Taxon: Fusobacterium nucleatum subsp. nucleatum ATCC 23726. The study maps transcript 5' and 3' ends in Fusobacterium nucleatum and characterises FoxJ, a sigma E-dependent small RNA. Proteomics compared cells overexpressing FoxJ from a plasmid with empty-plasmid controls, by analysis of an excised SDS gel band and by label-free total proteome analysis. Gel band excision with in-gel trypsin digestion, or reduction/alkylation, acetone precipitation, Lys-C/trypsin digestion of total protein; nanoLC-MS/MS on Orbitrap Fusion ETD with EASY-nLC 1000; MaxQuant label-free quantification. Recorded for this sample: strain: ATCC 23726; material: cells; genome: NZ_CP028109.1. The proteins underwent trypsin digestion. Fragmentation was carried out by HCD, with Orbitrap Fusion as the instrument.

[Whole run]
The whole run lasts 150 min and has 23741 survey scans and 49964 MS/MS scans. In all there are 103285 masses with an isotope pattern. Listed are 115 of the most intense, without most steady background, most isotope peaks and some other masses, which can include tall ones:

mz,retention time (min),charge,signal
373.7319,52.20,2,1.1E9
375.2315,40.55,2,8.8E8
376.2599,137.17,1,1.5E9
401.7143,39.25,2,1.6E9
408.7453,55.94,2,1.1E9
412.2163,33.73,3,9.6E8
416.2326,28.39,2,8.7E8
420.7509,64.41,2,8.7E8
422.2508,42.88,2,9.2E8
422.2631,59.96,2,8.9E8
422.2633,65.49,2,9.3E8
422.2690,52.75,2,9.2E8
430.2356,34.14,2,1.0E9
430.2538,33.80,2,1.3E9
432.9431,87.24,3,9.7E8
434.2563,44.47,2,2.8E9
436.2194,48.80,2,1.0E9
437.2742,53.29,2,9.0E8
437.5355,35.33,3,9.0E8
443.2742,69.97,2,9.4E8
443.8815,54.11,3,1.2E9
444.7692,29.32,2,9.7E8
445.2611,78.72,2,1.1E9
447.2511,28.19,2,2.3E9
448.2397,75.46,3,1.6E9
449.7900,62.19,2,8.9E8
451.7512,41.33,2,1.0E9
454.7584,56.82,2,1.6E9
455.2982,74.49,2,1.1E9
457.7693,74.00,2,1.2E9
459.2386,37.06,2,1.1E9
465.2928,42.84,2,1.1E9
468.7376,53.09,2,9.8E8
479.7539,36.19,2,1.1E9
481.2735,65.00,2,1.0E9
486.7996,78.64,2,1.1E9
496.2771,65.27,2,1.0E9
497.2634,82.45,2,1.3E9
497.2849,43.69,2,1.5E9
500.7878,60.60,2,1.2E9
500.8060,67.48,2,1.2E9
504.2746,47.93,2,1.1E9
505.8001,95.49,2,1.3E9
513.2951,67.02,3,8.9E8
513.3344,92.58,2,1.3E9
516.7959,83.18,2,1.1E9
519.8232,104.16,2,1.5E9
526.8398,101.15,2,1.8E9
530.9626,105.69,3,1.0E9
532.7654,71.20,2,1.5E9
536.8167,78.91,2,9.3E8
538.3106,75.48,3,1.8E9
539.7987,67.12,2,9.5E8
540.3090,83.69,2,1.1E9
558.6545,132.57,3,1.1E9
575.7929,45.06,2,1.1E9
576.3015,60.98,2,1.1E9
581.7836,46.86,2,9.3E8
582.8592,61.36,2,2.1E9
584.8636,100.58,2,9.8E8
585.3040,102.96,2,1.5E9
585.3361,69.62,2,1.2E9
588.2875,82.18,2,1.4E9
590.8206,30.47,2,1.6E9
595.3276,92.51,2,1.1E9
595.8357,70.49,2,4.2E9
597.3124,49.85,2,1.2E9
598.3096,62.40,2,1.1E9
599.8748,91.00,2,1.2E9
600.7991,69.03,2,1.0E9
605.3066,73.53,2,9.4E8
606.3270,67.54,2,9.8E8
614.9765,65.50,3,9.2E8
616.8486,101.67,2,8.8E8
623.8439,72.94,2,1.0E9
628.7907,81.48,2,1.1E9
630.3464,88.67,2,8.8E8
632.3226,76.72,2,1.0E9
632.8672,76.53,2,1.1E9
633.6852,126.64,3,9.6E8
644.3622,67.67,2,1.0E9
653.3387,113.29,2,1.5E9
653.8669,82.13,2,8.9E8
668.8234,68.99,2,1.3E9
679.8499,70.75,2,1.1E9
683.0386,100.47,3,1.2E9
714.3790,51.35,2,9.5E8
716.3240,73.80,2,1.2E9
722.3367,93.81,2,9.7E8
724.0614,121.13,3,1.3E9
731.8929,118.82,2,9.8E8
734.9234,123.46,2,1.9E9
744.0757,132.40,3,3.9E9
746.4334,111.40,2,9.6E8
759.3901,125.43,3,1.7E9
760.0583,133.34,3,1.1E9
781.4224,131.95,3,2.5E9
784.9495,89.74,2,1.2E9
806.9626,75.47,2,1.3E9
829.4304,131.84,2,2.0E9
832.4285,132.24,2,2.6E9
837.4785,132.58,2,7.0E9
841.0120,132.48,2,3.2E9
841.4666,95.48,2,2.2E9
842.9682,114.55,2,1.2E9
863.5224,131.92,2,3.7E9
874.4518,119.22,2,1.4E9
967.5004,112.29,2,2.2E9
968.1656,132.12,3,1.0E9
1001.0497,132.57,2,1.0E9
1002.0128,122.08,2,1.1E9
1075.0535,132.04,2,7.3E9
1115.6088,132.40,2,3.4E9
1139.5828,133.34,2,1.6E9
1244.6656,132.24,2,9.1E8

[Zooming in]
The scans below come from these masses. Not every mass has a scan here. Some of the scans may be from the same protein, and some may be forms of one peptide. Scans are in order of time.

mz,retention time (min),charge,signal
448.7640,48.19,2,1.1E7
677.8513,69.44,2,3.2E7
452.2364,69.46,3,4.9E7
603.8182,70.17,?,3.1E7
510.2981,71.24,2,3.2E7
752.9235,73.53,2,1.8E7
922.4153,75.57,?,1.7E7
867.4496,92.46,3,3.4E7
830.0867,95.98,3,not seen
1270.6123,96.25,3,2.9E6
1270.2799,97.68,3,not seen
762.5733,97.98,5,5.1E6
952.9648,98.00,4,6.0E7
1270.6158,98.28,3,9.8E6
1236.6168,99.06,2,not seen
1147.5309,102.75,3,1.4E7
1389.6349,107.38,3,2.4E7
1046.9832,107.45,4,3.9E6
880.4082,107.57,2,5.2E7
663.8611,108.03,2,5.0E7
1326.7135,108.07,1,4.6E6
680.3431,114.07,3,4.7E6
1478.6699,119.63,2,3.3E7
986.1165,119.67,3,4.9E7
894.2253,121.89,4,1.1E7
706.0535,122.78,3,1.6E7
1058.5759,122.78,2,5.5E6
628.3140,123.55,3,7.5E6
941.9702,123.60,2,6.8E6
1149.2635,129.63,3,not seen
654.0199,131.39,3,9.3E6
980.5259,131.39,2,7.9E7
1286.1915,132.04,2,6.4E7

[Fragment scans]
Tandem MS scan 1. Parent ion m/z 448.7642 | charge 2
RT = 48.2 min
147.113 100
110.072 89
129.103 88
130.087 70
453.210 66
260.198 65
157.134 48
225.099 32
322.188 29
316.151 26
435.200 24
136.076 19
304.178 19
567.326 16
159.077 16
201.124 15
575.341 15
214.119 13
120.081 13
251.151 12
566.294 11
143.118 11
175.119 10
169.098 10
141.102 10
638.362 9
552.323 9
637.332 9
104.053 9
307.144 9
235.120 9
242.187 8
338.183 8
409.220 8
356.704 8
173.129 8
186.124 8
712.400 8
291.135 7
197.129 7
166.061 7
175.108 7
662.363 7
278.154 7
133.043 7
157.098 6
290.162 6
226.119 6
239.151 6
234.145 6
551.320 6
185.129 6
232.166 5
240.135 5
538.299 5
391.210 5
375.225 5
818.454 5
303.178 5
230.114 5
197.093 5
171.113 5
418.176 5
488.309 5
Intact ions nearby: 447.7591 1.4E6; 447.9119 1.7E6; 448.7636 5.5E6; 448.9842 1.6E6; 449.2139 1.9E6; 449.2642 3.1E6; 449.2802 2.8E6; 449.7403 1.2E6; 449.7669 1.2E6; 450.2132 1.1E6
Ranked matches:
- ALHSLDIK (confidence 0.99)
Labelled peaks:
imm H 110.072
y1-H2O 129.103
y1-NH3 130.087
y1 147.113
a2 157.134
int. SL-CO 173.129
b2 185.129
int. SL 201.124
int. HS 225.099
y2-H2O 242.187
int. LH 251.151
y2 260.198
b3-H2O 304.178
int. SLD 316.151
b3 322.188
int. LHS 338.183
y6(2+) 356.704
y3 375.225
b4-H2O 391.210
b4 409.220
int. HSLD 453.210
y4 488.309
y5 575.341
b6 637.332
y6 712.400

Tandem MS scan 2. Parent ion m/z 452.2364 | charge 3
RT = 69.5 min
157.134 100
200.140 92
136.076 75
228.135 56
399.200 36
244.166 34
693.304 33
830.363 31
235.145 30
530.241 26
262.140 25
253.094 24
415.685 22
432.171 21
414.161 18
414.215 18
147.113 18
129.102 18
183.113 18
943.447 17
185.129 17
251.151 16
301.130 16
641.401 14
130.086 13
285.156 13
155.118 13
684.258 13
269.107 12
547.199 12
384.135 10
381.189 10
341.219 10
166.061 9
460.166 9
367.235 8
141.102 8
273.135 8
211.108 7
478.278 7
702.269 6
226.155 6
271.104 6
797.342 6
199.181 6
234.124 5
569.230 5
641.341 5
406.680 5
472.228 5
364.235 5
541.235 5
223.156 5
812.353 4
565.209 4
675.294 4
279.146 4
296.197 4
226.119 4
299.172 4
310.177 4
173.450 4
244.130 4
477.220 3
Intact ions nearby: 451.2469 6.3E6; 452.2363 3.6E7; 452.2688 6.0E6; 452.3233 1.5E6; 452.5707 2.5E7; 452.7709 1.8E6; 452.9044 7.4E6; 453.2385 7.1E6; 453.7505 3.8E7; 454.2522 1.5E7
Ranked matches:
- ALNIIHYMHDK (confidence 0.99)
Labelled peaks:
y1-H2O 129.102
y1-NH3 130.086
imm Y 136.076
y1 147.113
a2 157.134
b2 185.129
int. LN-CO 200.140
int. IH-CO 223.156
int. LN 228.135
y2-H2O 244.130
int. IH 251.151
int. HD 253.094
y2 262.140
int. MH 269.107
int. HY-CO 273.135
b3 299.172
int. HY 301.130
int. LNI 341.219
int. IIH 364.235
y3-H2O 381.189
int. MHD 384.135
y3 399.200
y6-H2O(2+) 406.680
int. IHY 414.215
y6(2+) 415.685
int. HYM 432.171
y7(2+) 472.228
int. NIIH 478.278
y4 530.241
int. YMHD 547.199
int. HYMH 569.230
y5-H2O 675.294
y5 693.304
y6-H2O 812.353
y6 830.363
y7 943.447

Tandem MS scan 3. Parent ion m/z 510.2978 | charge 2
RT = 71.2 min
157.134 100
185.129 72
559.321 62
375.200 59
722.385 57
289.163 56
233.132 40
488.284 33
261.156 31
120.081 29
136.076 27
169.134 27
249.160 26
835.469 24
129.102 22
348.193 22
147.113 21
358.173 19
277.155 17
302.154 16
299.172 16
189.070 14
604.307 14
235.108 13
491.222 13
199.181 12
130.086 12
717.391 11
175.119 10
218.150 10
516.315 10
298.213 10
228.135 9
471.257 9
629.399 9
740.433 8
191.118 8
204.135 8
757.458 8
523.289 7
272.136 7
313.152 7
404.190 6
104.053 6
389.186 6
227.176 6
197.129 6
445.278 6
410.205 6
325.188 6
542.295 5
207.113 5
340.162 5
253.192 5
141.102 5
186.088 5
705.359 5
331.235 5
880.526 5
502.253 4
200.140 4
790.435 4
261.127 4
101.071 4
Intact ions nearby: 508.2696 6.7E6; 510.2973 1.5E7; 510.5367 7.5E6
Ranked matches:
- ALLYAINGGK (confidence 0.99)
Labelled peaks:
y1-H2O 129.102
y1-NH3 130.086
imm Y 136.076
y1 147.113
a2 157.134
b2 185.129
int. LL-CO 199.181
int. IN-CO 200.140
y2 204.135
int. YA-CO 207.113
int. LL 227.176
int. IN 228.135
int. YA 235.108
int. LY-CO 249.160
y3 261.156
int. LY 277.155
b3 298.213
int. AIN 299.172
int. LYA 348.193
y4-NH3 358.173
y4 375.200
y5-NH3 471.257
y5 488.284
y6-NH3 542.295
y6 559.321
y7-NH3 705.359
y7 722.385
y8 835.469

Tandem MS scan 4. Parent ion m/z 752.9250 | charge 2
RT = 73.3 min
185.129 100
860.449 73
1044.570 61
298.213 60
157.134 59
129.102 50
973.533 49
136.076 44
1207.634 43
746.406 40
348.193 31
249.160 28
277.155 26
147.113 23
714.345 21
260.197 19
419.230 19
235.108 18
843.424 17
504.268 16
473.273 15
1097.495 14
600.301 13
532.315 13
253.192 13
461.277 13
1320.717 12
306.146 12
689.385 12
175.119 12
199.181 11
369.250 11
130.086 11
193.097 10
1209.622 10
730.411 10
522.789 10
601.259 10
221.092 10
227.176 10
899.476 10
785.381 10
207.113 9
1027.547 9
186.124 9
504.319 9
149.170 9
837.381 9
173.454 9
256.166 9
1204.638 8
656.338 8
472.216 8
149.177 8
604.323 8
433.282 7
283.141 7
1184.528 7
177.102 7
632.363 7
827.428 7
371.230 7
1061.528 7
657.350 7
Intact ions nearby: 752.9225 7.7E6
Ranked matches:
- ALLYAINGGKDELK (confidence 0.50)
- ALLYAINGGKDEIK (confidence 0.50)
The sequence fits with Ile and with Leu.
Labelled peaks for the first candidate:
y1-H2O 129.102
y1-NH3 130.086
imm Y 136.076
y1 147.113
a2 157.134
b2 185.129
int. GK 186.124
int. LL-CO 199.181
int. YA-CO 207.113
int. LL 227.176
int. YA 235.108
int. LY-CO 249.160
y2 260.197
int. LY 277.155
b3 298.213
int. LYA 348.193
y3-H2O 371.230
a4 433.282
b4 461.277
y4 504.268
a5 504.319
y10(2+) 522.789
b5 532.315
y11(2+) 604.323
y5 632.363
y6 689.385
y7 746.406
y8-NH3 843.424
y8 860.449
y9 973.533
y10-NH3 1027.547
y10 1044.570
y11 1207.634
y12 1320.717

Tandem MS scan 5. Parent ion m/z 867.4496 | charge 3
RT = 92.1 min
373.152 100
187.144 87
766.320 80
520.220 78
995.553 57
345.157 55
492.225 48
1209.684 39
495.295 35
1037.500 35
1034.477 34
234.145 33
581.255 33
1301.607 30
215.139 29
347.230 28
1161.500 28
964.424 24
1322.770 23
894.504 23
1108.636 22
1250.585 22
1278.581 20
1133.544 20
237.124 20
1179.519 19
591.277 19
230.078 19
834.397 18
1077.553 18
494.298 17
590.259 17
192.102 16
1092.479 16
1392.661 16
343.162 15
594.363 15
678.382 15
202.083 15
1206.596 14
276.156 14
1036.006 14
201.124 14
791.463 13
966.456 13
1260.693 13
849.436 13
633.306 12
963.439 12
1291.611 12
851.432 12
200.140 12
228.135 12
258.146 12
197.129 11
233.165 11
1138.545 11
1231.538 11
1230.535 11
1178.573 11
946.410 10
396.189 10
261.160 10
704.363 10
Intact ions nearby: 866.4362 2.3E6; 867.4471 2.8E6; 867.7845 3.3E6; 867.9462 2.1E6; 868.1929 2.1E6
Ranked matches:
- MYRDAEPTQSVLTITSNVVYGKK (confidence 0.99)
Labelled peaks:
y4 495.295
b10-H2O(2+) 581.255
b10(2+) 590.259
y5 594.363
b6 766.320
y8 894.504
b8-H2O 946.410
b8 964.424
y9 995.553
b9 1092.479
y10 1108.636
b10-H2O 1161.500
b10 1179.519
y11 1209.684
a11 1250.585
b11 1278.581
y12 1322.770

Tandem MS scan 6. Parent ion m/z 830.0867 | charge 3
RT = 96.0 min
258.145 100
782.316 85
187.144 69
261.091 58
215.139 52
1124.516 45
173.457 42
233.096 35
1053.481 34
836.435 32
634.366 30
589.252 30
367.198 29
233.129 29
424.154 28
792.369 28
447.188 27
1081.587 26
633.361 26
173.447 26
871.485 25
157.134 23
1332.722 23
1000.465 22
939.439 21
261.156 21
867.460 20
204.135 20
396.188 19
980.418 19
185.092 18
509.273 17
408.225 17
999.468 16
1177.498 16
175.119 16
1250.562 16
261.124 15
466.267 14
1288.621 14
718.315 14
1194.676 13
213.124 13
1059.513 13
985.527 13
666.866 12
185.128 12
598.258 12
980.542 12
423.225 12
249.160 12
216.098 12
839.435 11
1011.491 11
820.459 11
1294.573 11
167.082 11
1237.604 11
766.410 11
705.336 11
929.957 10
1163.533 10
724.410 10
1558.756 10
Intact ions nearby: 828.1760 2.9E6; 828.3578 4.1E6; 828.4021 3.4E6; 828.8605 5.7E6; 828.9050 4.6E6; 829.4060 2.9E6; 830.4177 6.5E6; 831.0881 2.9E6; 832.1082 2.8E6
Ranked matches:
- M[Oxidation]YRDAEPTQSVLTITSNVVYGK (confidence 0.99)
Labelled peaks:
y2 204.135
y3 367.198
y4 466.267
b10-H2O(2+) 589.252
b10(2+) 598.258
b6-CH4SO 718.315
y7 766.410
b6 782.316
y8 867.460
b8 980.418
y9 980.542
y10 1081.587
b10-H2O 1177.498
y11 1194.676
b11 1294.573

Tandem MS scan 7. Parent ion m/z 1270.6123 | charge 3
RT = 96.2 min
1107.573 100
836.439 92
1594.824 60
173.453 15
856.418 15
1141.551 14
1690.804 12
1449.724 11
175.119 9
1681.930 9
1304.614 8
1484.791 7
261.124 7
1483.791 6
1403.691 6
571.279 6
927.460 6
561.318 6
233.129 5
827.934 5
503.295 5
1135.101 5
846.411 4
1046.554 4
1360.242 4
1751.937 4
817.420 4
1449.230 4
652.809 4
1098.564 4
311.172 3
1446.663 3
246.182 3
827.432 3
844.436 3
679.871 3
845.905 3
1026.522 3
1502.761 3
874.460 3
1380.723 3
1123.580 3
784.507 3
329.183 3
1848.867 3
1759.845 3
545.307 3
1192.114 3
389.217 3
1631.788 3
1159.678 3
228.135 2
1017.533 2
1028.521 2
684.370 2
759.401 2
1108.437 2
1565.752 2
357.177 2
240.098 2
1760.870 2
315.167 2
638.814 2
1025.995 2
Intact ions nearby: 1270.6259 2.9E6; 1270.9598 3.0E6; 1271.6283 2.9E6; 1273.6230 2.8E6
Ranked matches:
- VIRDEAGDAVDYVVEQPYVPFGNNDDRTDELAVK with an M+1 precursor (confidence 0.50)
Labelled peaks:
y2 246.182
y6-NH3(2+) 329.183
b11(2+) 571.279
b12(2+) 652.809
b6 684.370
y15(2+) 845.905
y15(2+)+i 846.411
b8 856.418
b9 927.460
b10 1026.522
y9 1046.554
b11 1141.551
b12 1304.614
b13 1403.691
y13 1446.663
b14 1502.761
b15 1631.788
y15 1690.804
b16 1759.845

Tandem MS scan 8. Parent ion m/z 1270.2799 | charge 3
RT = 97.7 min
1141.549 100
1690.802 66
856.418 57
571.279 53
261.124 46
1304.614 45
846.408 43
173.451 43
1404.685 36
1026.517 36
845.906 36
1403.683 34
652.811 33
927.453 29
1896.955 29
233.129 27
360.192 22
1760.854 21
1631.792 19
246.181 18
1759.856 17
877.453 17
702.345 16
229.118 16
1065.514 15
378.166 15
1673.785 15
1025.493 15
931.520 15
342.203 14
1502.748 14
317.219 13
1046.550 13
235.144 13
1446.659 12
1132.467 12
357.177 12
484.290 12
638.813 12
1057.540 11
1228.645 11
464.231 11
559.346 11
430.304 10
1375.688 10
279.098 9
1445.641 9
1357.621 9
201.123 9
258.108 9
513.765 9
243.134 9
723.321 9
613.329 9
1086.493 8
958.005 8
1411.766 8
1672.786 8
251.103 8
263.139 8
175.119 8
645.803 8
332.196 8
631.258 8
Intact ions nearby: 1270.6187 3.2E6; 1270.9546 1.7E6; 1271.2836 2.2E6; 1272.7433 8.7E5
Ranked matches:
- VIRDEAGDAVDYVVEQPYVPFGNNDDRTDELAVK (confidence 0.99)
Labelled peaks:
int. VE-CO 201.123
int. VE 229.118
int. PY-CO 233.129
int. YV-CO 235.144
int. EL 243.134
y2 246.181
int. DY-CO 251.103
int. EQ 258.108
int. PY 261.124
int. YV 263.139
int. DY 279.098
y3 317.219
int. VEQ 357.177
int. PYV 360.192
int. VDY 378.166
y4 430.304
b9(2+) 464.231
b4 484.290
b10(2+) 513.765
y5 559.346
b11(2+) 571.279
b5 613.329
b12(2+) 652.811
b13(2+) 702.345
y15(2+) 845.906
y15(2+)+i 846.408
b8 856.418
b9 927.453
y8 931.520
y18(2+) 1025.493
b10 1026.517
y9 1046.550
b11 1141.549
b12 1304.614
a13 1375.688
b13 1403.683
b13+i 1404.685
b14 1502.748
b15 1631.792
y15-H2O 1672.786
y15-NH3 1673.785
y15 1690.802
b16 1759.856
b16+i 1760.854

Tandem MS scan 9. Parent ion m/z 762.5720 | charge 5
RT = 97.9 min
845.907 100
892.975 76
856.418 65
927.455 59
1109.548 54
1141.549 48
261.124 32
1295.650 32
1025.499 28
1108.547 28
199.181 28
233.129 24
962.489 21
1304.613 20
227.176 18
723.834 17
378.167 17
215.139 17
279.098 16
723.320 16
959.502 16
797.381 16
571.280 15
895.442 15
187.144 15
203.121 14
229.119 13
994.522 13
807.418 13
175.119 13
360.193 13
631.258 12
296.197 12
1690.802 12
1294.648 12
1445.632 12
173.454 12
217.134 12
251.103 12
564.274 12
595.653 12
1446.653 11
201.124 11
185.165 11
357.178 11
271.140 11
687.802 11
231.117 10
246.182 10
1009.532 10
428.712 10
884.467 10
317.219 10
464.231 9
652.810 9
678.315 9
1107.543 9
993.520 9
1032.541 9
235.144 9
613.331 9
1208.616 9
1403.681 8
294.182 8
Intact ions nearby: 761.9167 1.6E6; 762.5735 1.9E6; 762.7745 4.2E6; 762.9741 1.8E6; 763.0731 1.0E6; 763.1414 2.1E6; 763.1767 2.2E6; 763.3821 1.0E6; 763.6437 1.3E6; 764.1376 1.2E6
The same neutral mass as scan 8, in a different charge state and at about the same time. Shared peaks include that scan's b12, b12(2+), b13, y2, y3, y15, y15(2+) and y18(2+).
Ranked matches:
- VIRDEAGDAVDYVVEQPYVPFGNNDDRTDELAVK (confidence 0.90)
Labelled peaks:
a2 185.165
int. VE-CO 201.124
int. VE 229.119
int. PY-CO 233.129
y2 246.182
int. DY-CO 251.103
int. PY 261.124
int. DY 279.098
y3 317.219
int. VEQ 357.178
int. PYV 360.193
int. VDY 378.167
b8(2+) 428.712
b9(2+) 464.231
y15(3+) 564.274
b11(2+) 571.280
b5 613.331
b12(2+) 652.810
y14(2+) 797.381
y15(2+) 845.907
b8 856.418
y16(2+) 895.442
b9 927.455
y18(2+) 1025.499
b20(2+) 1108.547
b11 1141.549
b12 1304.613
b13 1403.681
y15 1690.802

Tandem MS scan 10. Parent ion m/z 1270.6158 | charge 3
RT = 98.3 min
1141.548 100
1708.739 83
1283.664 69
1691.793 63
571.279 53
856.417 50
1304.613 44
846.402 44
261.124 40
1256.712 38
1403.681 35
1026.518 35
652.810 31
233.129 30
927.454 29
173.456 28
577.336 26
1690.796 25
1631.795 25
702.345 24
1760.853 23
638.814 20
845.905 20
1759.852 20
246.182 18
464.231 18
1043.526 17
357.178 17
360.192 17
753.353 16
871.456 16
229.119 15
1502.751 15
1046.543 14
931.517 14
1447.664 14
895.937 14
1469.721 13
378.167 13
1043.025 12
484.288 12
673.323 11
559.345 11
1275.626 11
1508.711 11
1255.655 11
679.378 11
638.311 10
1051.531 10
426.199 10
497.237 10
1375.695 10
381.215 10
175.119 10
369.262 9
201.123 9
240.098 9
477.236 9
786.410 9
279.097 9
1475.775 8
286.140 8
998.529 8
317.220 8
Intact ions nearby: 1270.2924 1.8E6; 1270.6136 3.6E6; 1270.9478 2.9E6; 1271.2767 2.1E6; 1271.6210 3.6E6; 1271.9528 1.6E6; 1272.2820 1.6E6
Relative to scan 9, this peptide measures about 1.00 Da heavier. The peaks in common include that scan's b9(2+), b11, b11(2+), b12, b12(2+), b13, y2 and y3. Shifted by that mass, divided by the ion's charge: that scan's y15 to 1691.793, y15(2+) to 846.402, y16(2+) to 895.937.
Ranked matches:
- VIRDEAGDAVDYVVEQPYVPFGN[Deamidated]NDDRTDELAVK (confidence 0.95)
Labelled peaks:
int. VE-CO 201.123
int. VE 229.119
int. PY-CO 233.129
y2 246.182
int. PY 261.124
int. DY 279.097
int. DAV 286.140
y3 317.220
int. VEQ 357.178
int. PYV 360.192
b3 369.262
int. VDY 378.167
b9(2+) 464.231
int. VDYV 477.236
b4 484.288
y5 559.345
b11(2+) 571.279
y11(2+) 638.311
b12(2+) 652.810
b13(2+) 702.345
y15(2+) 846.402
b8 856.417
y16(2+) 895.937
b9 927.454
y8 931.517
a10 998.529
b10 1026.518
y9 1046.543
b11 1141.548
y11 1275.626
b12 1304.613
a13 1375.695
b13 1403.681
y13 1447.664
b14 1502.751
b15 1631.795
y15 1691.793
b16 1759.852
b16+i 1760.853

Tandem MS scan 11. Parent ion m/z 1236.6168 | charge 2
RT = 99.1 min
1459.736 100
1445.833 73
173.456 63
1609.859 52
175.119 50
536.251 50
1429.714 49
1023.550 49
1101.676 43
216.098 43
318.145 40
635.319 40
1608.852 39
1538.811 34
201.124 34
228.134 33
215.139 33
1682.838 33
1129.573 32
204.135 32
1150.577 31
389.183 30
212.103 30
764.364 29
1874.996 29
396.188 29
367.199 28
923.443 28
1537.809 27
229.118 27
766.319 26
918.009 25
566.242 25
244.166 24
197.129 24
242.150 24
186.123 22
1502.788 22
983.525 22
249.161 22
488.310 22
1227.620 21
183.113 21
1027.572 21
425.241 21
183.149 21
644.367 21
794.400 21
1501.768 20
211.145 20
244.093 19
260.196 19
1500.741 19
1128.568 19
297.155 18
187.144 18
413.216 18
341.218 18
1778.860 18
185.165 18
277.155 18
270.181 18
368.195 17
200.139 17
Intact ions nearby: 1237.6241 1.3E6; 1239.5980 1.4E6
Ranked matches:
- MYRDAEPTQSVLTITSNVVYGK (confidence 0.60)
Labelled peaks:
y2-H2O 186.123
y2 204.135
y3 367.199
b4 566.242
b6 766.319
b14-H2O(2+) 794.400
prec-H2O(2+) 1227.620

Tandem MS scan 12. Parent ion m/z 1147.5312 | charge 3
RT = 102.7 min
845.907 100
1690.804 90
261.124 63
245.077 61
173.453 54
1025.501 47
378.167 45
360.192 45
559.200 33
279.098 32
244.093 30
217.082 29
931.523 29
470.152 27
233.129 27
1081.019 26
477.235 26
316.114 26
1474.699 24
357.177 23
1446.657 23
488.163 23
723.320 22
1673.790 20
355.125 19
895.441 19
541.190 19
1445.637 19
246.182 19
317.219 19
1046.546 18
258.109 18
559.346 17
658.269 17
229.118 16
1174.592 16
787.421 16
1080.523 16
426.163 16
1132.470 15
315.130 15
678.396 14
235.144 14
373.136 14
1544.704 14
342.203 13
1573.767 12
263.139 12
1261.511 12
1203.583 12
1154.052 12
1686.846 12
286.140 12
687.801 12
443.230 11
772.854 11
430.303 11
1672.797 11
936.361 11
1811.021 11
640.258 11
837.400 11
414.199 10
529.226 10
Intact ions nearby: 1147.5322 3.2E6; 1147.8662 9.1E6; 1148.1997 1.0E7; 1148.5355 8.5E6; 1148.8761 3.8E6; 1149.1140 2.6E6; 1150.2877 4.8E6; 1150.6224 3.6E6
Against scan 8, this peptide measures about 368.25 Da lighter. Shared peaks include scan 8's y3, y4, y5, y8, y9, y15, y15(2+) and y18(2+). Shifted by that mass: that scan's b5 to 245.077 (b2 here), b8 to 488.163 (b5 here), b9 to 559.200 (b6 here), b10 to 658.269 (b7 here), b12 to 936.361 (b9 here).
Ranked matches:
- DEAGDAVDYVVEQPYVPFGNNDDRTDELAVK (confidence 0.99)
Labelled peaks:
a2 217.082
int. VE 229.118
int. PY-CO 233.129
int. YV-CO 235.144
int. AGD 244.093
b2 245.077
y2 246.182
int. EQ 258.109
int. PY 261.124
int. YV 263.139
int. DY 279.098
int. DAV 286.140
int. AGDA 315.130
b3 316.114
y3 317.219
b4-H2O 355.125
int. VEQ 357.177
int. PYV 360.192
b4 373.136
int. VDY 378.167
y4 430.303
b5-H2O 470.152
int. VDYV 477.235
b5 488.163
b6-H2O 541.190
b6 559.200
y5 559.346
b7-H2O 640.258
b7 658.269
y15-NH3(2+) 837.400
y15(2+) 845.907
y16(2+) 895.441
y8 931.523
b9 936.361
y18(2+) 1025.501
y9 1046.546
y19-H2O(2+) 1080.523
y19-NH3(2+) 1081.019
y20(2+) 1154.052
y21(2+) 1203.583
y15-H2O 1672.797
y15-NH3 1673.790
y15 1690.804

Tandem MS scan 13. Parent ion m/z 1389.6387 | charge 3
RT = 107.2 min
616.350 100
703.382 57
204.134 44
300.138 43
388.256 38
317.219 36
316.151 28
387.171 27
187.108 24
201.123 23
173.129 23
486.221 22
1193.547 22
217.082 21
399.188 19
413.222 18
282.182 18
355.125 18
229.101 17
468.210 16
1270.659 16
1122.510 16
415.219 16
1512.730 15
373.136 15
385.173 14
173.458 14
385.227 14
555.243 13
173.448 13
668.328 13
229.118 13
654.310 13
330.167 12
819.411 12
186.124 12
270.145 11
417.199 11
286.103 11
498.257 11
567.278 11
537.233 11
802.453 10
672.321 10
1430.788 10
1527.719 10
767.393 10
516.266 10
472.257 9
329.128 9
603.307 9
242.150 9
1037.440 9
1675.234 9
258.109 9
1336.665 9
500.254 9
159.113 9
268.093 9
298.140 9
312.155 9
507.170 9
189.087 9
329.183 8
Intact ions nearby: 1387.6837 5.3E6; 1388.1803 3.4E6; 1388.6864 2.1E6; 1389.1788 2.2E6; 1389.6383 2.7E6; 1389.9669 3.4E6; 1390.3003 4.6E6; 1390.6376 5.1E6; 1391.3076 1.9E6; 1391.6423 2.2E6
Ranked matches:
- VSIDTSSLQYENDDIMRPQFGEDYGIAC[Carbamidomethyl]C[Carbamidomethyl]VSPMAIGK (confidence 0.90)
Labelled peaks:
y3(2+) 159.113
y2-H2O 186.124
b2 187.108
y2 204.134
int. GIA 242.150
b3-H2O 282.182
int. SID-H2O 298.140
int. PMA 300.138
int. IDT-H2O 312.155
int. SID 316.151
y3 317.219
int. SLQ 329.183
int. IDT 330.167
int. SPMA 387.171
y4 388.256
int. PMAI 413.222
b4 415.219
int. SIDT 417.199
b5-H2O 498.257
int. C[Carbamidomethyl]C[Carbamidomethyl]VS 507.170
b5 516.266
y6 616.350
b7-H2O 672.321
y7 703.382
y8 802.453
y10 1122.510
y11 1193.547

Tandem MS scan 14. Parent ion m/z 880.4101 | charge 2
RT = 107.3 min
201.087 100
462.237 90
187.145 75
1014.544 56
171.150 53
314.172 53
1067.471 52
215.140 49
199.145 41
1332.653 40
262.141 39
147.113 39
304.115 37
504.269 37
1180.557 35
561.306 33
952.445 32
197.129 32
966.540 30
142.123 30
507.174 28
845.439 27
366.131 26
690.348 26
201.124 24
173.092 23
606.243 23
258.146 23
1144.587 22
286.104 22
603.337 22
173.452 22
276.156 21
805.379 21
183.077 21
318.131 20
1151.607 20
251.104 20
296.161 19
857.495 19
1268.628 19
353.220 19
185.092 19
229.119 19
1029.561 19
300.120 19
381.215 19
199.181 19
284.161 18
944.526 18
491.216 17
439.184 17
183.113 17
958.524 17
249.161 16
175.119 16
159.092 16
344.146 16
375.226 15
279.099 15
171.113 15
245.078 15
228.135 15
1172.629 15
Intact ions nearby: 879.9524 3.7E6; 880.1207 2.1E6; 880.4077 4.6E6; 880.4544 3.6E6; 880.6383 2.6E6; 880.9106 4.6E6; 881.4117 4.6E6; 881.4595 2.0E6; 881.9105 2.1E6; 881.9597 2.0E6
Ranked matches:
- ITSDYLDFDEVWEK (confidence 0.99)
Labelled peaks:
y1 147.113
imm W 159.092
a2 187.145
b2-H2O 197.129
b2 215.140
y2-H2O 258.146
y2 276.156
b3-H2O 284.161
int. TSD-H2O 286.104
int. TSD 304.115
int. DEV 344.146
int. SDY 366.131
y3 462.237
int. LDFD 491.216
int. DFDE 507.174
y4 561.306
y5 690.348
y6 805.379
y7 952.445
y8 1067.471
y9 1180.557
Likely co-fragmented peptide: EALLGMDALNQVEIDK, charge 2, m/z 879.95; its peaks: b2 201.087, y2 262.141, b3 314.172, y3 375.226, y4 504.269, y5 603.337, y7 845.439, y8 958.524, y9 1029.561, y10 1144.587, y12 1332.653

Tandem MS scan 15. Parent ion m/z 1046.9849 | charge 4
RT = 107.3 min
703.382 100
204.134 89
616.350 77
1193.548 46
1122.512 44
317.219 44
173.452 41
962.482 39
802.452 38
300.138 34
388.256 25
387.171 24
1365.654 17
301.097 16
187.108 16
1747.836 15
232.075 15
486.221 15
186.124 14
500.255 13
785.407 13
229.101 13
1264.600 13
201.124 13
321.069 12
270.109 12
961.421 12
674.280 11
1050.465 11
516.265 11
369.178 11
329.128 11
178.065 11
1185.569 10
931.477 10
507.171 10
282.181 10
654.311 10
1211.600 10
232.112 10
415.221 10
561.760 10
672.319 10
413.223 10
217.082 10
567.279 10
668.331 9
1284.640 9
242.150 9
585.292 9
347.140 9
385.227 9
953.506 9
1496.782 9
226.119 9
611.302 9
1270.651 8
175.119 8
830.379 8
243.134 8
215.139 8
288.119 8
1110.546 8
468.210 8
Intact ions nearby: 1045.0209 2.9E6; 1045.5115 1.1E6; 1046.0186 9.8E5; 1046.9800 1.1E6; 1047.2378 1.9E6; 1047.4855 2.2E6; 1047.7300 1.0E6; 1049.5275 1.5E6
Ranked matches:
- VSIDTSSLQYENDDIM[Oxidation]RPQFGEDYGIAC[Carbamidomethyl]C[Carbamidomethyl]VSPMAIGK with an M+2 precursor (confidence 0.80)
- VSIDTSSLQYEN[Deamidated]DDIM[Oxidation]RPQFGEDYGIAC[Carbamidomethyl]C[Carbamidomethyl]VSPMAIGK with an M+1 precursor (confidence 0.05)
Deamidation and a 13C precursor both add about 1 Da.
Labelled peaks for the first candidate:
y2-H2O 186.124
b2 187.108
int. SI 201.124
y2 204.134
int. DT 217.082
int. PQ 226.119
int. PM 229.101
int. AC[Carbamidomethyl] 232.075
int. LQ 242.150
b3-H2O 282.181
int. PMA 300.138
y3 317.219
int. C[Carbamidomethyl]C[Carbamidomethyl] 321.069
int. C[Carbamidomethyl]VS-H2O 329.128
int. C[Carbamidomethyl]VS 347.140
int. SPMA 387.171
y4 388.256
int. PMAI 413.223
b4 415.221
int. C[Carbamidomethyl]C[Carbamidomethyl]VS 507.171
b5 516.265
y10(2+) 561.760
b6-H2O 585.292
y6 616.350
b7-H2O 672.319
int. PQFGED 674.280
y7 703.382
b8-H2O 785.407
y8 802.452
b9 931.477
y9 962.482
y10 1122.512
y11 1193.548

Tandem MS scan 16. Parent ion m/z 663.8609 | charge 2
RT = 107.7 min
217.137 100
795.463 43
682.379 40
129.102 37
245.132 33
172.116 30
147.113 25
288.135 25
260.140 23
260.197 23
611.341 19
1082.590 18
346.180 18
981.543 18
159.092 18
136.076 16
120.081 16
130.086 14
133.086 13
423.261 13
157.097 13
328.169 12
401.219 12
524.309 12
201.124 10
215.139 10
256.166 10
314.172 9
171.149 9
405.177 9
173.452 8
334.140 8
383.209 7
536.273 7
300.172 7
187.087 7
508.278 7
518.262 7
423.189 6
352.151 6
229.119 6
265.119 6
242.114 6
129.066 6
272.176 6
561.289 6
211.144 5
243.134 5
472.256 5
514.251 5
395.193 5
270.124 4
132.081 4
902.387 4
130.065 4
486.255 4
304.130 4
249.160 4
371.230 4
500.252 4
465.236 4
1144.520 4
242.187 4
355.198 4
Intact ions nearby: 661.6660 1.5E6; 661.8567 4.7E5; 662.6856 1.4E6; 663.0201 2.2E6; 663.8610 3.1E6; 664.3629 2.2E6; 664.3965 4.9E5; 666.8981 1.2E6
Ranked matches:
- MLTWLASTYIK (confidence 0.99)
Labelled peaks:
y1-H2O 129.102
y1-NH3 130.086
imm Y 136.076
y1 147.113
imm W 159.092
int. LT 215.139
a2 217.137
y2-H2O 242.187
b2 245.132
int. TW-CO 260.140
y2 260.197
int. TY 265.119
int. TW-H2O 270.124
int. WL-CO 272.176
int. TW 288.135
int. WL 300.172
b3-H2O 328.169
int. STY-H2O 334.140
b3 346.180
int. STY 352.151
int. LTW-H2O 383.209
int. LTW 401.219
int. ASTY 423.189
y3 423.261
int. STYI 465.236
int. TWLA 472.256
b4-H2O 514.251
y4 524.309
y5 611.341
y6 682.379
y7 795.463
y8 981.543
y9 1082.590

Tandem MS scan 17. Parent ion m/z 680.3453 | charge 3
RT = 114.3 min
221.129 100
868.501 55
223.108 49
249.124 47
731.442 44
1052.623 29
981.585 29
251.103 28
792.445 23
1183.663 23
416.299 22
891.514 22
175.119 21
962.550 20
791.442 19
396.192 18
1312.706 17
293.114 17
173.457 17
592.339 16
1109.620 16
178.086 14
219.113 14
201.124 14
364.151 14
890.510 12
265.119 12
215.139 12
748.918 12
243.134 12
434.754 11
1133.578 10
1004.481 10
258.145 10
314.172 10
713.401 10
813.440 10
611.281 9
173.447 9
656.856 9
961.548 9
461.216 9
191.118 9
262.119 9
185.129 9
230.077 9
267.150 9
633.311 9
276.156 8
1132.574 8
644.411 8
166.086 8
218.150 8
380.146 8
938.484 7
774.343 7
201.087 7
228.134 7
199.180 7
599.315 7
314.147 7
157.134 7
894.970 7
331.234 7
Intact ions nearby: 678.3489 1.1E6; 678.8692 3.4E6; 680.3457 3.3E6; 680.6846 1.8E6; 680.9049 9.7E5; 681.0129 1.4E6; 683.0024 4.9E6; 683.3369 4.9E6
Ranked matches:
- YSYEALEMALHSLDIKR (confidence 0.99)
Labelled peaks:
y1 175.119
a2 223.108
b2 251.103
int. EAL 314.172
int. YEA 364.151
int. SYE 380.146
y3 416.299
y7(2+) 434.754
y10(2+) 592.339
y5 644.411
y11(2+) 656.856
y12(2+) 713.401
y6 731.442
y13(2+) 748.918
y14(2+) 813.440
y7 868.501
y15(2+) 894.970
y16(2+) 938.484
y8 981.585
y9 1052.623
y10 1183.663
y11 1312.706

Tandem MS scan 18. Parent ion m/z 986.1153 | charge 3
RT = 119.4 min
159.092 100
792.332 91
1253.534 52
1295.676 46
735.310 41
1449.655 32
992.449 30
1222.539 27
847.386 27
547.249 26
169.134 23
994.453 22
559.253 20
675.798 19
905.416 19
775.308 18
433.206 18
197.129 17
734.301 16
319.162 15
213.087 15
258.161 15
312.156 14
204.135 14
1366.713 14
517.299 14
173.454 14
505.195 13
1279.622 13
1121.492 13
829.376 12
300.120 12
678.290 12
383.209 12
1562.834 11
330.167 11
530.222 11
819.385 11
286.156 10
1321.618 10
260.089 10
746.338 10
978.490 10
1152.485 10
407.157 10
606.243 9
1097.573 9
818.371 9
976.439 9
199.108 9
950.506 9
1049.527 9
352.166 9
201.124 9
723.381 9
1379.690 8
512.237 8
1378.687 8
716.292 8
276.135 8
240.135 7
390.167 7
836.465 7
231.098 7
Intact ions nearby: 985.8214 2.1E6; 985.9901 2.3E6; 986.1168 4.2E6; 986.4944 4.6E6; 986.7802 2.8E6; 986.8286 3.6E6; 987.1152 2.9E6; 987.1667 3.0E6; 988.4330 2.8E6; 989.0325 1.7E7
Ranked matches:
- TPEYDQLFSGDPVWVTESIGGMNNDGK (confidence 0.99)
Labelled peaks:
imm W 159.092
int. PV-CO 169.134
int. PV 197.129
b2 199.108
int. VT 201.124
y2 204.135
int. DP 213.087
int. TE 231.098
int. VW-CO 258.161
int. SGD 260.089
int. VW 286.156
int. DPV 312.156
y3 319.162
int. VTE 330.167
int. PVW 383.209
int. PEY 390.167
int. YDQ 407.157
y4 433.206
int. PEYD 505.195
y5-NH3 530.222
y5 547.249
b5 606.243
y6 678.290
b6-H2O 716.292
b6 734.301
y7 735.310
int. PEYDQL 746.338
y8-NH3 775.308
y8 792.332
a7 819.385
b7-H2O 829.376
b7 847.386
y9 905.416
b8-H2O 976.439
y10 992.449
b8 994.453
y11 1121.492
y12 1222.539
b11 1253.534
y13 1321.618
b13 1449.655
Likely co-fragmented peptide: GFDPAAPDVEAPDLPVAPTFNIQLGSYR, charge 3, m/z 986.49; its peaks: b6 559.253, y6 723.381, y7 836.465, y8 950.506, y9 1097.573, y11 1295.676, y12 1366.713, y14 1562.834

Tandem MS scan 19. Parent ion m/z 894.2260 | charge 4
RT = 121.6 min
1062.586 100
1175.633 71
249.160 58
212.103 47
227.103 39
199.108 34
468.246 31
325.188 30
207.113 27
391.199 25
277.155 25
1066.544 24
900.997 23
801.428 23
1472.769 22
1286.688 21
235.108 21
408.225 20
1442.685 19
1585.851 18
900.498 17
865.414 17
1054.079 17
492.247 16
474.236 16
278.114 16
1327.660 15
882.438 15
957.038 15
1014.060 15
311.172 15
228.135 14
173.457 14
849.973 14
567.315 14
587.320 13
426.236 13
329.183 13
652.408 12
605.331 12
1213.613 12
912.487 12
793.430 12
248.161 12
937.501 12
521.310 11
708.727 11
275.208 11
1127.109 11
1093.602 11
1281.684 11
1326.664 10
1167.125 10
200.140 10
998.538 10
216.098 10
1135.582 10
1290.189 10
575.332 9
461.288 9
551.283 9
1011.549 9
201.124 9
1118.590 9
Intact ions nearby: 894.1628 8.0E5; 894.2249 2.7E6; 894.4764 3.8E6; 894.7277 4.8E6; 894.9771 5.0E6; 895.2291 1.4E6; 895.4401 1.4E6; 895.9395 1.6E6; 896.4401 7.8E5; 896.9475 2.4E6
Ranked matches:
- YLNTLYNLGTAPEPNLTILWSERLPENWKK (confidence 0.99)
Labelled peaks:
int. PE-CO 199.108
int. LN-CO 200.140
int. PN 212.103
int. NT 216.098
int. PE 227.103
int. LN 228.135
a2 249.160
y2 275.208
b2 277.155
int. YN 278.114
int. LNT-H2O 311.172
int. PNL 325.188
int. LNT 329.183
b3 391.199
int. PNLT 426.236
y3 461.288
b4-H2O 474.236
b4 492.247
int. PEPNL 551.283
y4 575.332
b5-H2O 587.320
b5 605.331
int. PNLTIL 652.408
y17(3+) 708.727
y12(2+) 793.430
y6 801.428
y13(2+) 849.973
b7-NH3 865.414
b7 882.438
y14(2+) 900.498
y14(2+)+i 900.997
y15(2+) 957.038
y16(2+) 1014.060
y17-NH3(2+) 1054.079
y17(2+) 1062.586
y18-NH3(2+) 1118.590
y18(2+) 1127.109
b10-H2O 1135.582
y19-NH3(2+) 1167.125
y19(2+) 1175.633
y22-NH3(2+) 1281.684
y10 1286.688
y22(2+) 1290.189
y11 1472.769
y12 1585.851

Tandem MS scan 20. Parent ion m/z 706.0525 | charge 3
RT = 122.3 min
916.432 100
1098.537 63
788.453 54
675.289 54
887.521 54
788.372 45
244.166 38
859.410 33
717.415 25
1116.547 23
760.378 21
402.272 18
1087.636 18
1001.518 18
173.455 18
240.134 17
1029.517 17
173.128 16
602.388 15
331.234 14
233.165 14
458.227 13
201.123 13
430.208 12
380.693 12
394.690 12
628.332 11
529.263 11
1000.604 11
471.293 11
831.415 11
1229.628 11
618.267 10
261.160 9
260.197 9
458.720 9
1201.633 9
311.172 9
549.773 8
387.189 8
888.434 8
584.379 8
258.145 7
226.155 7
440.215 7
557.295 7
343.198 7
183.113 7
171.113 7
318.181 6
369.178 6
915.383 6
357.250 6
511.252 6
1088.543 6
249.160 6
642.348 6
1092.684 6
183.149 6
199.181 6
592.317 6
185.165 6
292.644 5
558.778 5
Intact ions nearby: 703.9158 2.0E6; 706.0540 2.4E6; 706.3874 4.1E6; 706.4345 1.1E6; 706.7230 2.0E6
Ranked matches:
- RTEAC[Carbamidomethyl]GIAGLSIVADSLAAIK (confidence 0.99)
Labelled peaks:
int. GI 171.113
int. LS-CO 173.128
int. LS-H2O 183.113
int. LS 201.123
int. GLS-H2O 240.134
int. GLS 258.145
y2 260.197
y3 331.234
int. SLAA 343.198
int. ADSL 387.189
b7(2+) 394.690
y4 402.272
b8(2+) 430.208
b9(2+) 458.720
b11-H2O(2+) 549.773
b11(2+) 558.778
y6-H2O 584.379
y6 602.388
b5 618.267
b6 675.289
y7 717.415
a7 760.378
b7 788.372
y8 788.453
a8 831.415
b8 859.410
y9 887.521
a9 888.434
b9 916.432
y10 1000.604
a10 1001.518
b10 1029.517
y11 1087.636
b11-H2O 1098.537
b11 1116.547
a12 1201.633
b12 1229.628

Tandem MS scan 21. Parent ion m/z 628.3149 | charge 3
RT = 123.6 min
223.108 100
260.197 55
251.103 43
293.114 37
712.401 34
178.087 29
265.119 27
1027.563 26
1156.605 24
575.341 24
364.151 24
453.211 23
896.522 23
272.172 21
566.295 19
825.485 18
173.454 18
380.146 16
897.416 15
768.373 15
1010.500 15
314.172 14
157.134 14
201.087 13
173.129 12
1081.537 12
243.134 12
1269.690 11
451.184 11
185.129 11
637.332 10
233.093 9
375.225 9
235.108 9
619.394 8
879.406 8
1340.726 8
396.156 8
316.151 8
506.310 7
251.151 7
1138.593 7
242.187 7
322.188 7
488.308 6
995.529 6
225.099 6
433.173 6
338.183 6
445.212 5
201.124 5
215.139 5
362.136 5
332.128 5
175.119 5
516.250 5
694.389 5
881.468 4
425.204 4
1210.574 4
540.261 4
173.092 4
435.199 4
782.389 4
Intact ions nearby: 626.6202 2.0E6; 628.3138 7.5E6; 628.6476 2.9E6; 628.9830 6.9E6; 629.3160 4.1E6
Compared with scan 17, the neutral mass is about 156.09 Da lighter. Recurring here: scan 17's b2. Shifted by that mass: scan 17's y5 to 488.308 (y4 here), y6 to 575.341 (y5 here), y7 to 712.401 (y6 here), y8 to 825.485 (y7 here), y9 to 896.522 (y8 here).
Ranked matches:
- YSYEALEMALHSLDIK (confidence 0.99)
Labelled peaks:
int. AL-CO 157.134
int. EA-CO 173.092
int. SL-CO 173.129
int. AL 185.129
int. EA 201.087
int. SL 201.124
int. LE-CO 215.139
a2 223.108
int. HS 225.099
b2-H2O 233.093
y2-H2O 242.187
int. LE 243.134
b2 251.103
int. LH 251.151
y2 260.197
int. YE-CO 265.119
int. YE 293.114
int. EAL 314.172
int. SLD 316.151
int. ALH 322.188
int. EMA 332.128
int. LHS 338.183
int. SYE-H2O 362.136
int. YEA 364.151
y3 375.225
int. SYE 380.146
b3-H2O 396.156
int. ALEM 445.212
int. SYEA 451.184
int. HSLD 453.211
y4 488.308
y5 575.341
y6-H2O 694.389
y6 712.401
y7 825.485
y8 896.522
y9 1027.563
y10-H2O 1138.593
y10 1156.605
y11 1269.690
y12 1340.726

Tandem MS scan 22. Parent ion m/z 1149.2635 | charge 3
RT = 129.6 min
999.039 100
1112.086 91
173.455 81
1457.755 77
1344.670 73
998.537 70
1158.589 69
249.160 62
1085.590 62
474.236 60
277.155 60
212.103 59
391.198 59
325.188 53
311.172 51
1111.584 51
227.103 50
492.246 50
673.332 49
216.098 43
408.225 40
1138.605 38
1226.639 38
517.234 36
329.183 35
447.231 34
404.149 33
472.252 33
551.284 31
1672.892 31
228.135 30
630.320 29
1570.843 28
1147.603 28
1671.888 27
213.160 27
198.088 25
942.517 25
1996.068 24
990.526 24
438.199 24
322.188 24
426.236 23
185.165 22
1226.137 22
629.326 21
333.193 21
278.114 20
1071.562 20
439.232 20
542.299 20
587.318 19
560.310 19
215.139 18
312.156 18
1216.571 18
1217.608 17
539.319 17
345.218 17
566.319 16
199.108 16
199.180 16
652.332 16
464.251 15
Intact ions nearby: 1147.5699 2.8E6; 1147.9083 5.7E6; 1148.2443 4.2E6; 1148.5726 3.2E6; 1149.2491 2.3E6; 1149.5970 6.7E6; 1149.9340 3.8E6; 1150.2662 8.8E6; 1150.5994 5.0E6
Relative to scan 19, this peptide measures about 128.11 Da lighter. Recurring here: that scan's b2, b3 and b4. Shifted by that mass: that scan's y4 to 447.231 (y3 here), y6 to 673.332 (y5 here), y10 to 1158.589 (y9 here), y11 to 1344.670 (y10 here), y12 to 1457.755 (y11 here).
Ranked matches:
- YLNTLYNLGTAPEPNLTILWSERLPENWK (confidence 0.99)
Labelled peaks:
int. NT-H2O 198.088
int. PE-CO 199.108
int. PN 212.103
int. TL 215.139
int. NT 216.098
int. PE 227.103
int. LN 228.135
a2 249.160
b2 277.155
int. YN 278.114
int. LNT-H2O 311.172
int. PNL 325.188
int. LNT 329.183
y2 333.193
b3 391.198
int. PNLT 426.236
int. PEPN 438.199
y3 447.231
a4 464.251
b4-H2O 474.236
b4 492.246
int. PNLTI 539.319
int. PEPNL 551.284
b5-H2O 587.318
int. PEPNLT 652.332
y5 673.332
y7 942.517
y16(2+) 998.537
y16(2+)+i 999.039
y8 1071.562
y18(2+) 1111.584
y18(2+)+i 1112.086
y9 1158.589
y21(2+) 1226.137
y21(2+)+i 1226.639
y10 1344.670
y11 1457.755
y12 1570.843
y13 1671.888
y13+i 1672.892
y16 1996.068

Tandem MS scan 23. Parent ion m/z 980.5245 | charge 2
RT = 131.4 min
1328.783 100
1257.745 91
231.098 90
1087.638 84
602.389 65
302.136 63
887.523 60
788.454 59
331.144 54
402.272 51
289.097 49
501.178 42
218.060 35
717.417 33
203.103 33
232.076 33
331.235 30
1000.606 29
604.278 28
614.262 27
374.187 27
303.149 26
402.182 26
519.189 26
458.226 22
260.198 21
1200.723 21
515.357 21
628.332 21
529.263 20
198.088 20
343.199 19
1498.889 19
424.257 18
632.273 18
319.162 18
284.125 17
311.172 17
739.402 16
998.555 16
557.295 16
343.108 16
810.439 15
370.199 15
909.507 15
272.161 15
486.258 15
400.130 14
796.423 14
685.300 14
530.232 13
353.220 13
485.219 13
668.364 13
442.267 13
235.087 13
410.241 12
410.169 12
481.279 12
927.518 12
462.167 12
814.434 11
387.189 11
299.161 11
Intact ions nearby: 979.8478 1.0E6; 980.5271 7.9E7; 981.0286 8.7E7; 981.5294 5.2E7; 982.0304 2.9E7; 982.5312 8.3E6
Against scan 20, the neutral mass is about 156.10 Da lighter. The peaks in common include scan 20's y3, y4, y6, y7, y8, y9, y10 and y11. Moved by the same mass: that scan's b5 to 462.167 (b4 here), b6 to 519.189 (b5 here), b7 to 632.273 (b6 here).
Ranked matches:
- TEAC[Carbamidomethyl]GIAGLSIVADSLAAIK (confidence 0.99)
Labelled peaks:
a2 203.103
int. C[Carbamidomethyl]G 218.060
b2 231.098
int. AC[Carbamidomethyl] 232.076
y2 260.198
int. SLA 272.161
b3-H2O 284.125
int. AC[Carbamidomethyl]G 289.097
b3 302.136
int. C[Carbamidomethyl]GI 331.144
y3 331.235
int. SLAA 343.199
int. ADSL 387.189
int. AC[Carbamidomethyl]GI 402.182
y4 402.272
b4 462.167
b5-H2O 501.178
y5 515.357
b5 519.189
y6 602.389
a6 604.278
b6-H2O 614.262
b6 632.273
b7-H2O 685.300
y7 717.417
y8 788.454
y9 887.523
y10 1000.606
y11 1087.638
y12 1200.723
y13 1257.745
y14 1328.783
y16 1498.889

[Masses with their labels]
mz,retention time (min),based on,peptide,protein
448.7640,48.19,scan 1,ALHSLDIK,pflB
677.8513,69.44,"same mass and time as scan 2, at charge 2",ALNIIHYMHDK,pflB
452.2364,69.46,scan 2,ALNIIHYMHDK,pflB
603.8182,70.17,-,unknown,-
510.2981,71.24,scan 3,ALLYAINGGK,pflB
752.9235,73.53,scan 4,ALLYAINGGKDELK (I or L uncertain),pflB
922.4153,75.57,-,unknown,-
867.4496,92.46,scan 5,MYRDAEPTQSVLTITSNVVYGKK,pflB
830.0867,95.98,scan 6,M[Oxidation]YRDAEPTQSVLTITSNVVYGK,pflB
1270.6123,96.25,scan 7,VIRDEAGDAVDYVVEQPYVPFGNNDDRTDELAVK with an M+1 precursor (uncertain),"pflB, if the peptide is right"
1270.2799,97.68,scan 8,VIRDEAGDAVDYVVEQPYVPFGNNDDRTDELAVK,pflB
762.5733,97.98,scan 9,VIRDEAGDAVDYVVEQPYVPFGNNDDRTDELAVK,pflB
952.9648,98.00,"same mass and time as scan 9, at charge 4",VIRDEAGDAVDYVVEQPYVPFGNNDDRTDELAVK,pflB
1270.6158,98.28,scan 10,VIRDEAGDAVDYVVEQPYVPFGN[Deamidated]NDDRTDELAVK,pflB
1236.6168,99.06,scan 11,MYRDAEPTQSVLTITSNVVYGK (uncertain),"pflB, if the peptide is right"
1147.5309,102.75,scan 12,DEAGDAVDYVVEQPYVPFGNNDDRTDELAVK,pflB
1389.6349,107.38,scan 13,VSIDTSSLQYENDDIMRPQFGEDYGIAC[Carbamidomethyl]C[Carbamidomethyl]VSPMAIGK,pflB
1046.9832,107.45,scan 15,VSIDTSSLQYENDDIM[Oxidation]RPQFGEDYGIAC[Carbamidomethyl]C[Carbamidomethyl]VSPMAIGK with an M+2 precursor (uncertain),pflB
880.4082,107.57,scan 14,ITSDYLDFDEVWEK,pflB
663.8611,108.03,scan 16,MLTWLASTYIK,pflB
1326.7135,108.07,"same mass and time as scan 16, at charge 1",MLTWLASTYIK,pflB
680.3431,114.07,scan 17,YSYEALEMALHSLDIKR,pflB
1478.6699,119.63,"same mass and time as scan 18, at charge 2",TPEYDQLFSGDPVWVTESIGGMNNDGK,pflB
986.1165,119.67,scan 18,TPEYDQLFSGDPVWVTESIGGMNNDGK,pflB
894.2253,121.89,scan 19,YLNTLYNLGTAPEPNLTILWSERLPENWKK,pflB
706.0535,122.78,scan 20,RTEAC[Carbamidomethyl]GIAGLSIVADSLAAIK,pflB
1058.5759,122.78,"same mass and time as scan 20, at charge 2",RTEAC[Carbamidomethyl]GIAGLSIVADSLAAIK,pflB
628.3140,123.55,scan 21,YSYEALEMALHSLDIK,pflB
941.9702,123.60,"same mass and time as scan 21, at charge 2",YSYEALEMALHSLDIK,pflB
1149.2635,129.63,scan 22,YLNTLYNLGTAPEPNLTILWSERLPENWK,pflB
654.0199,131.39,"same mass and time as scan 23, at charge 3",TEAC[Carbamidomethyl]GIAGLSIVADSLAAIK,pflB
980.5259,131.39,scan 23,TEAC[Carbamidomethyl]GIAGLSIVADSLAAIK,pflB
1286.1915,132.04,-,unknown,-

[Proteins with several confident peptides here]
- Scans 1, 2, 3, 4, 5, 6, 8, 9, 10, 12, 13, 14, 15, 16, 17, 18, 19, 20, 21, 22 and 23: 18 peptides of Formate acetyltransferase (pflB, D5RDZ7). These scans cover residues 308-334, 344-373, 378-414, 428-441, 454-467, 471-529, 535-568 and 582-604 of its 743 residues. Scans 7 and 11 may belong here too.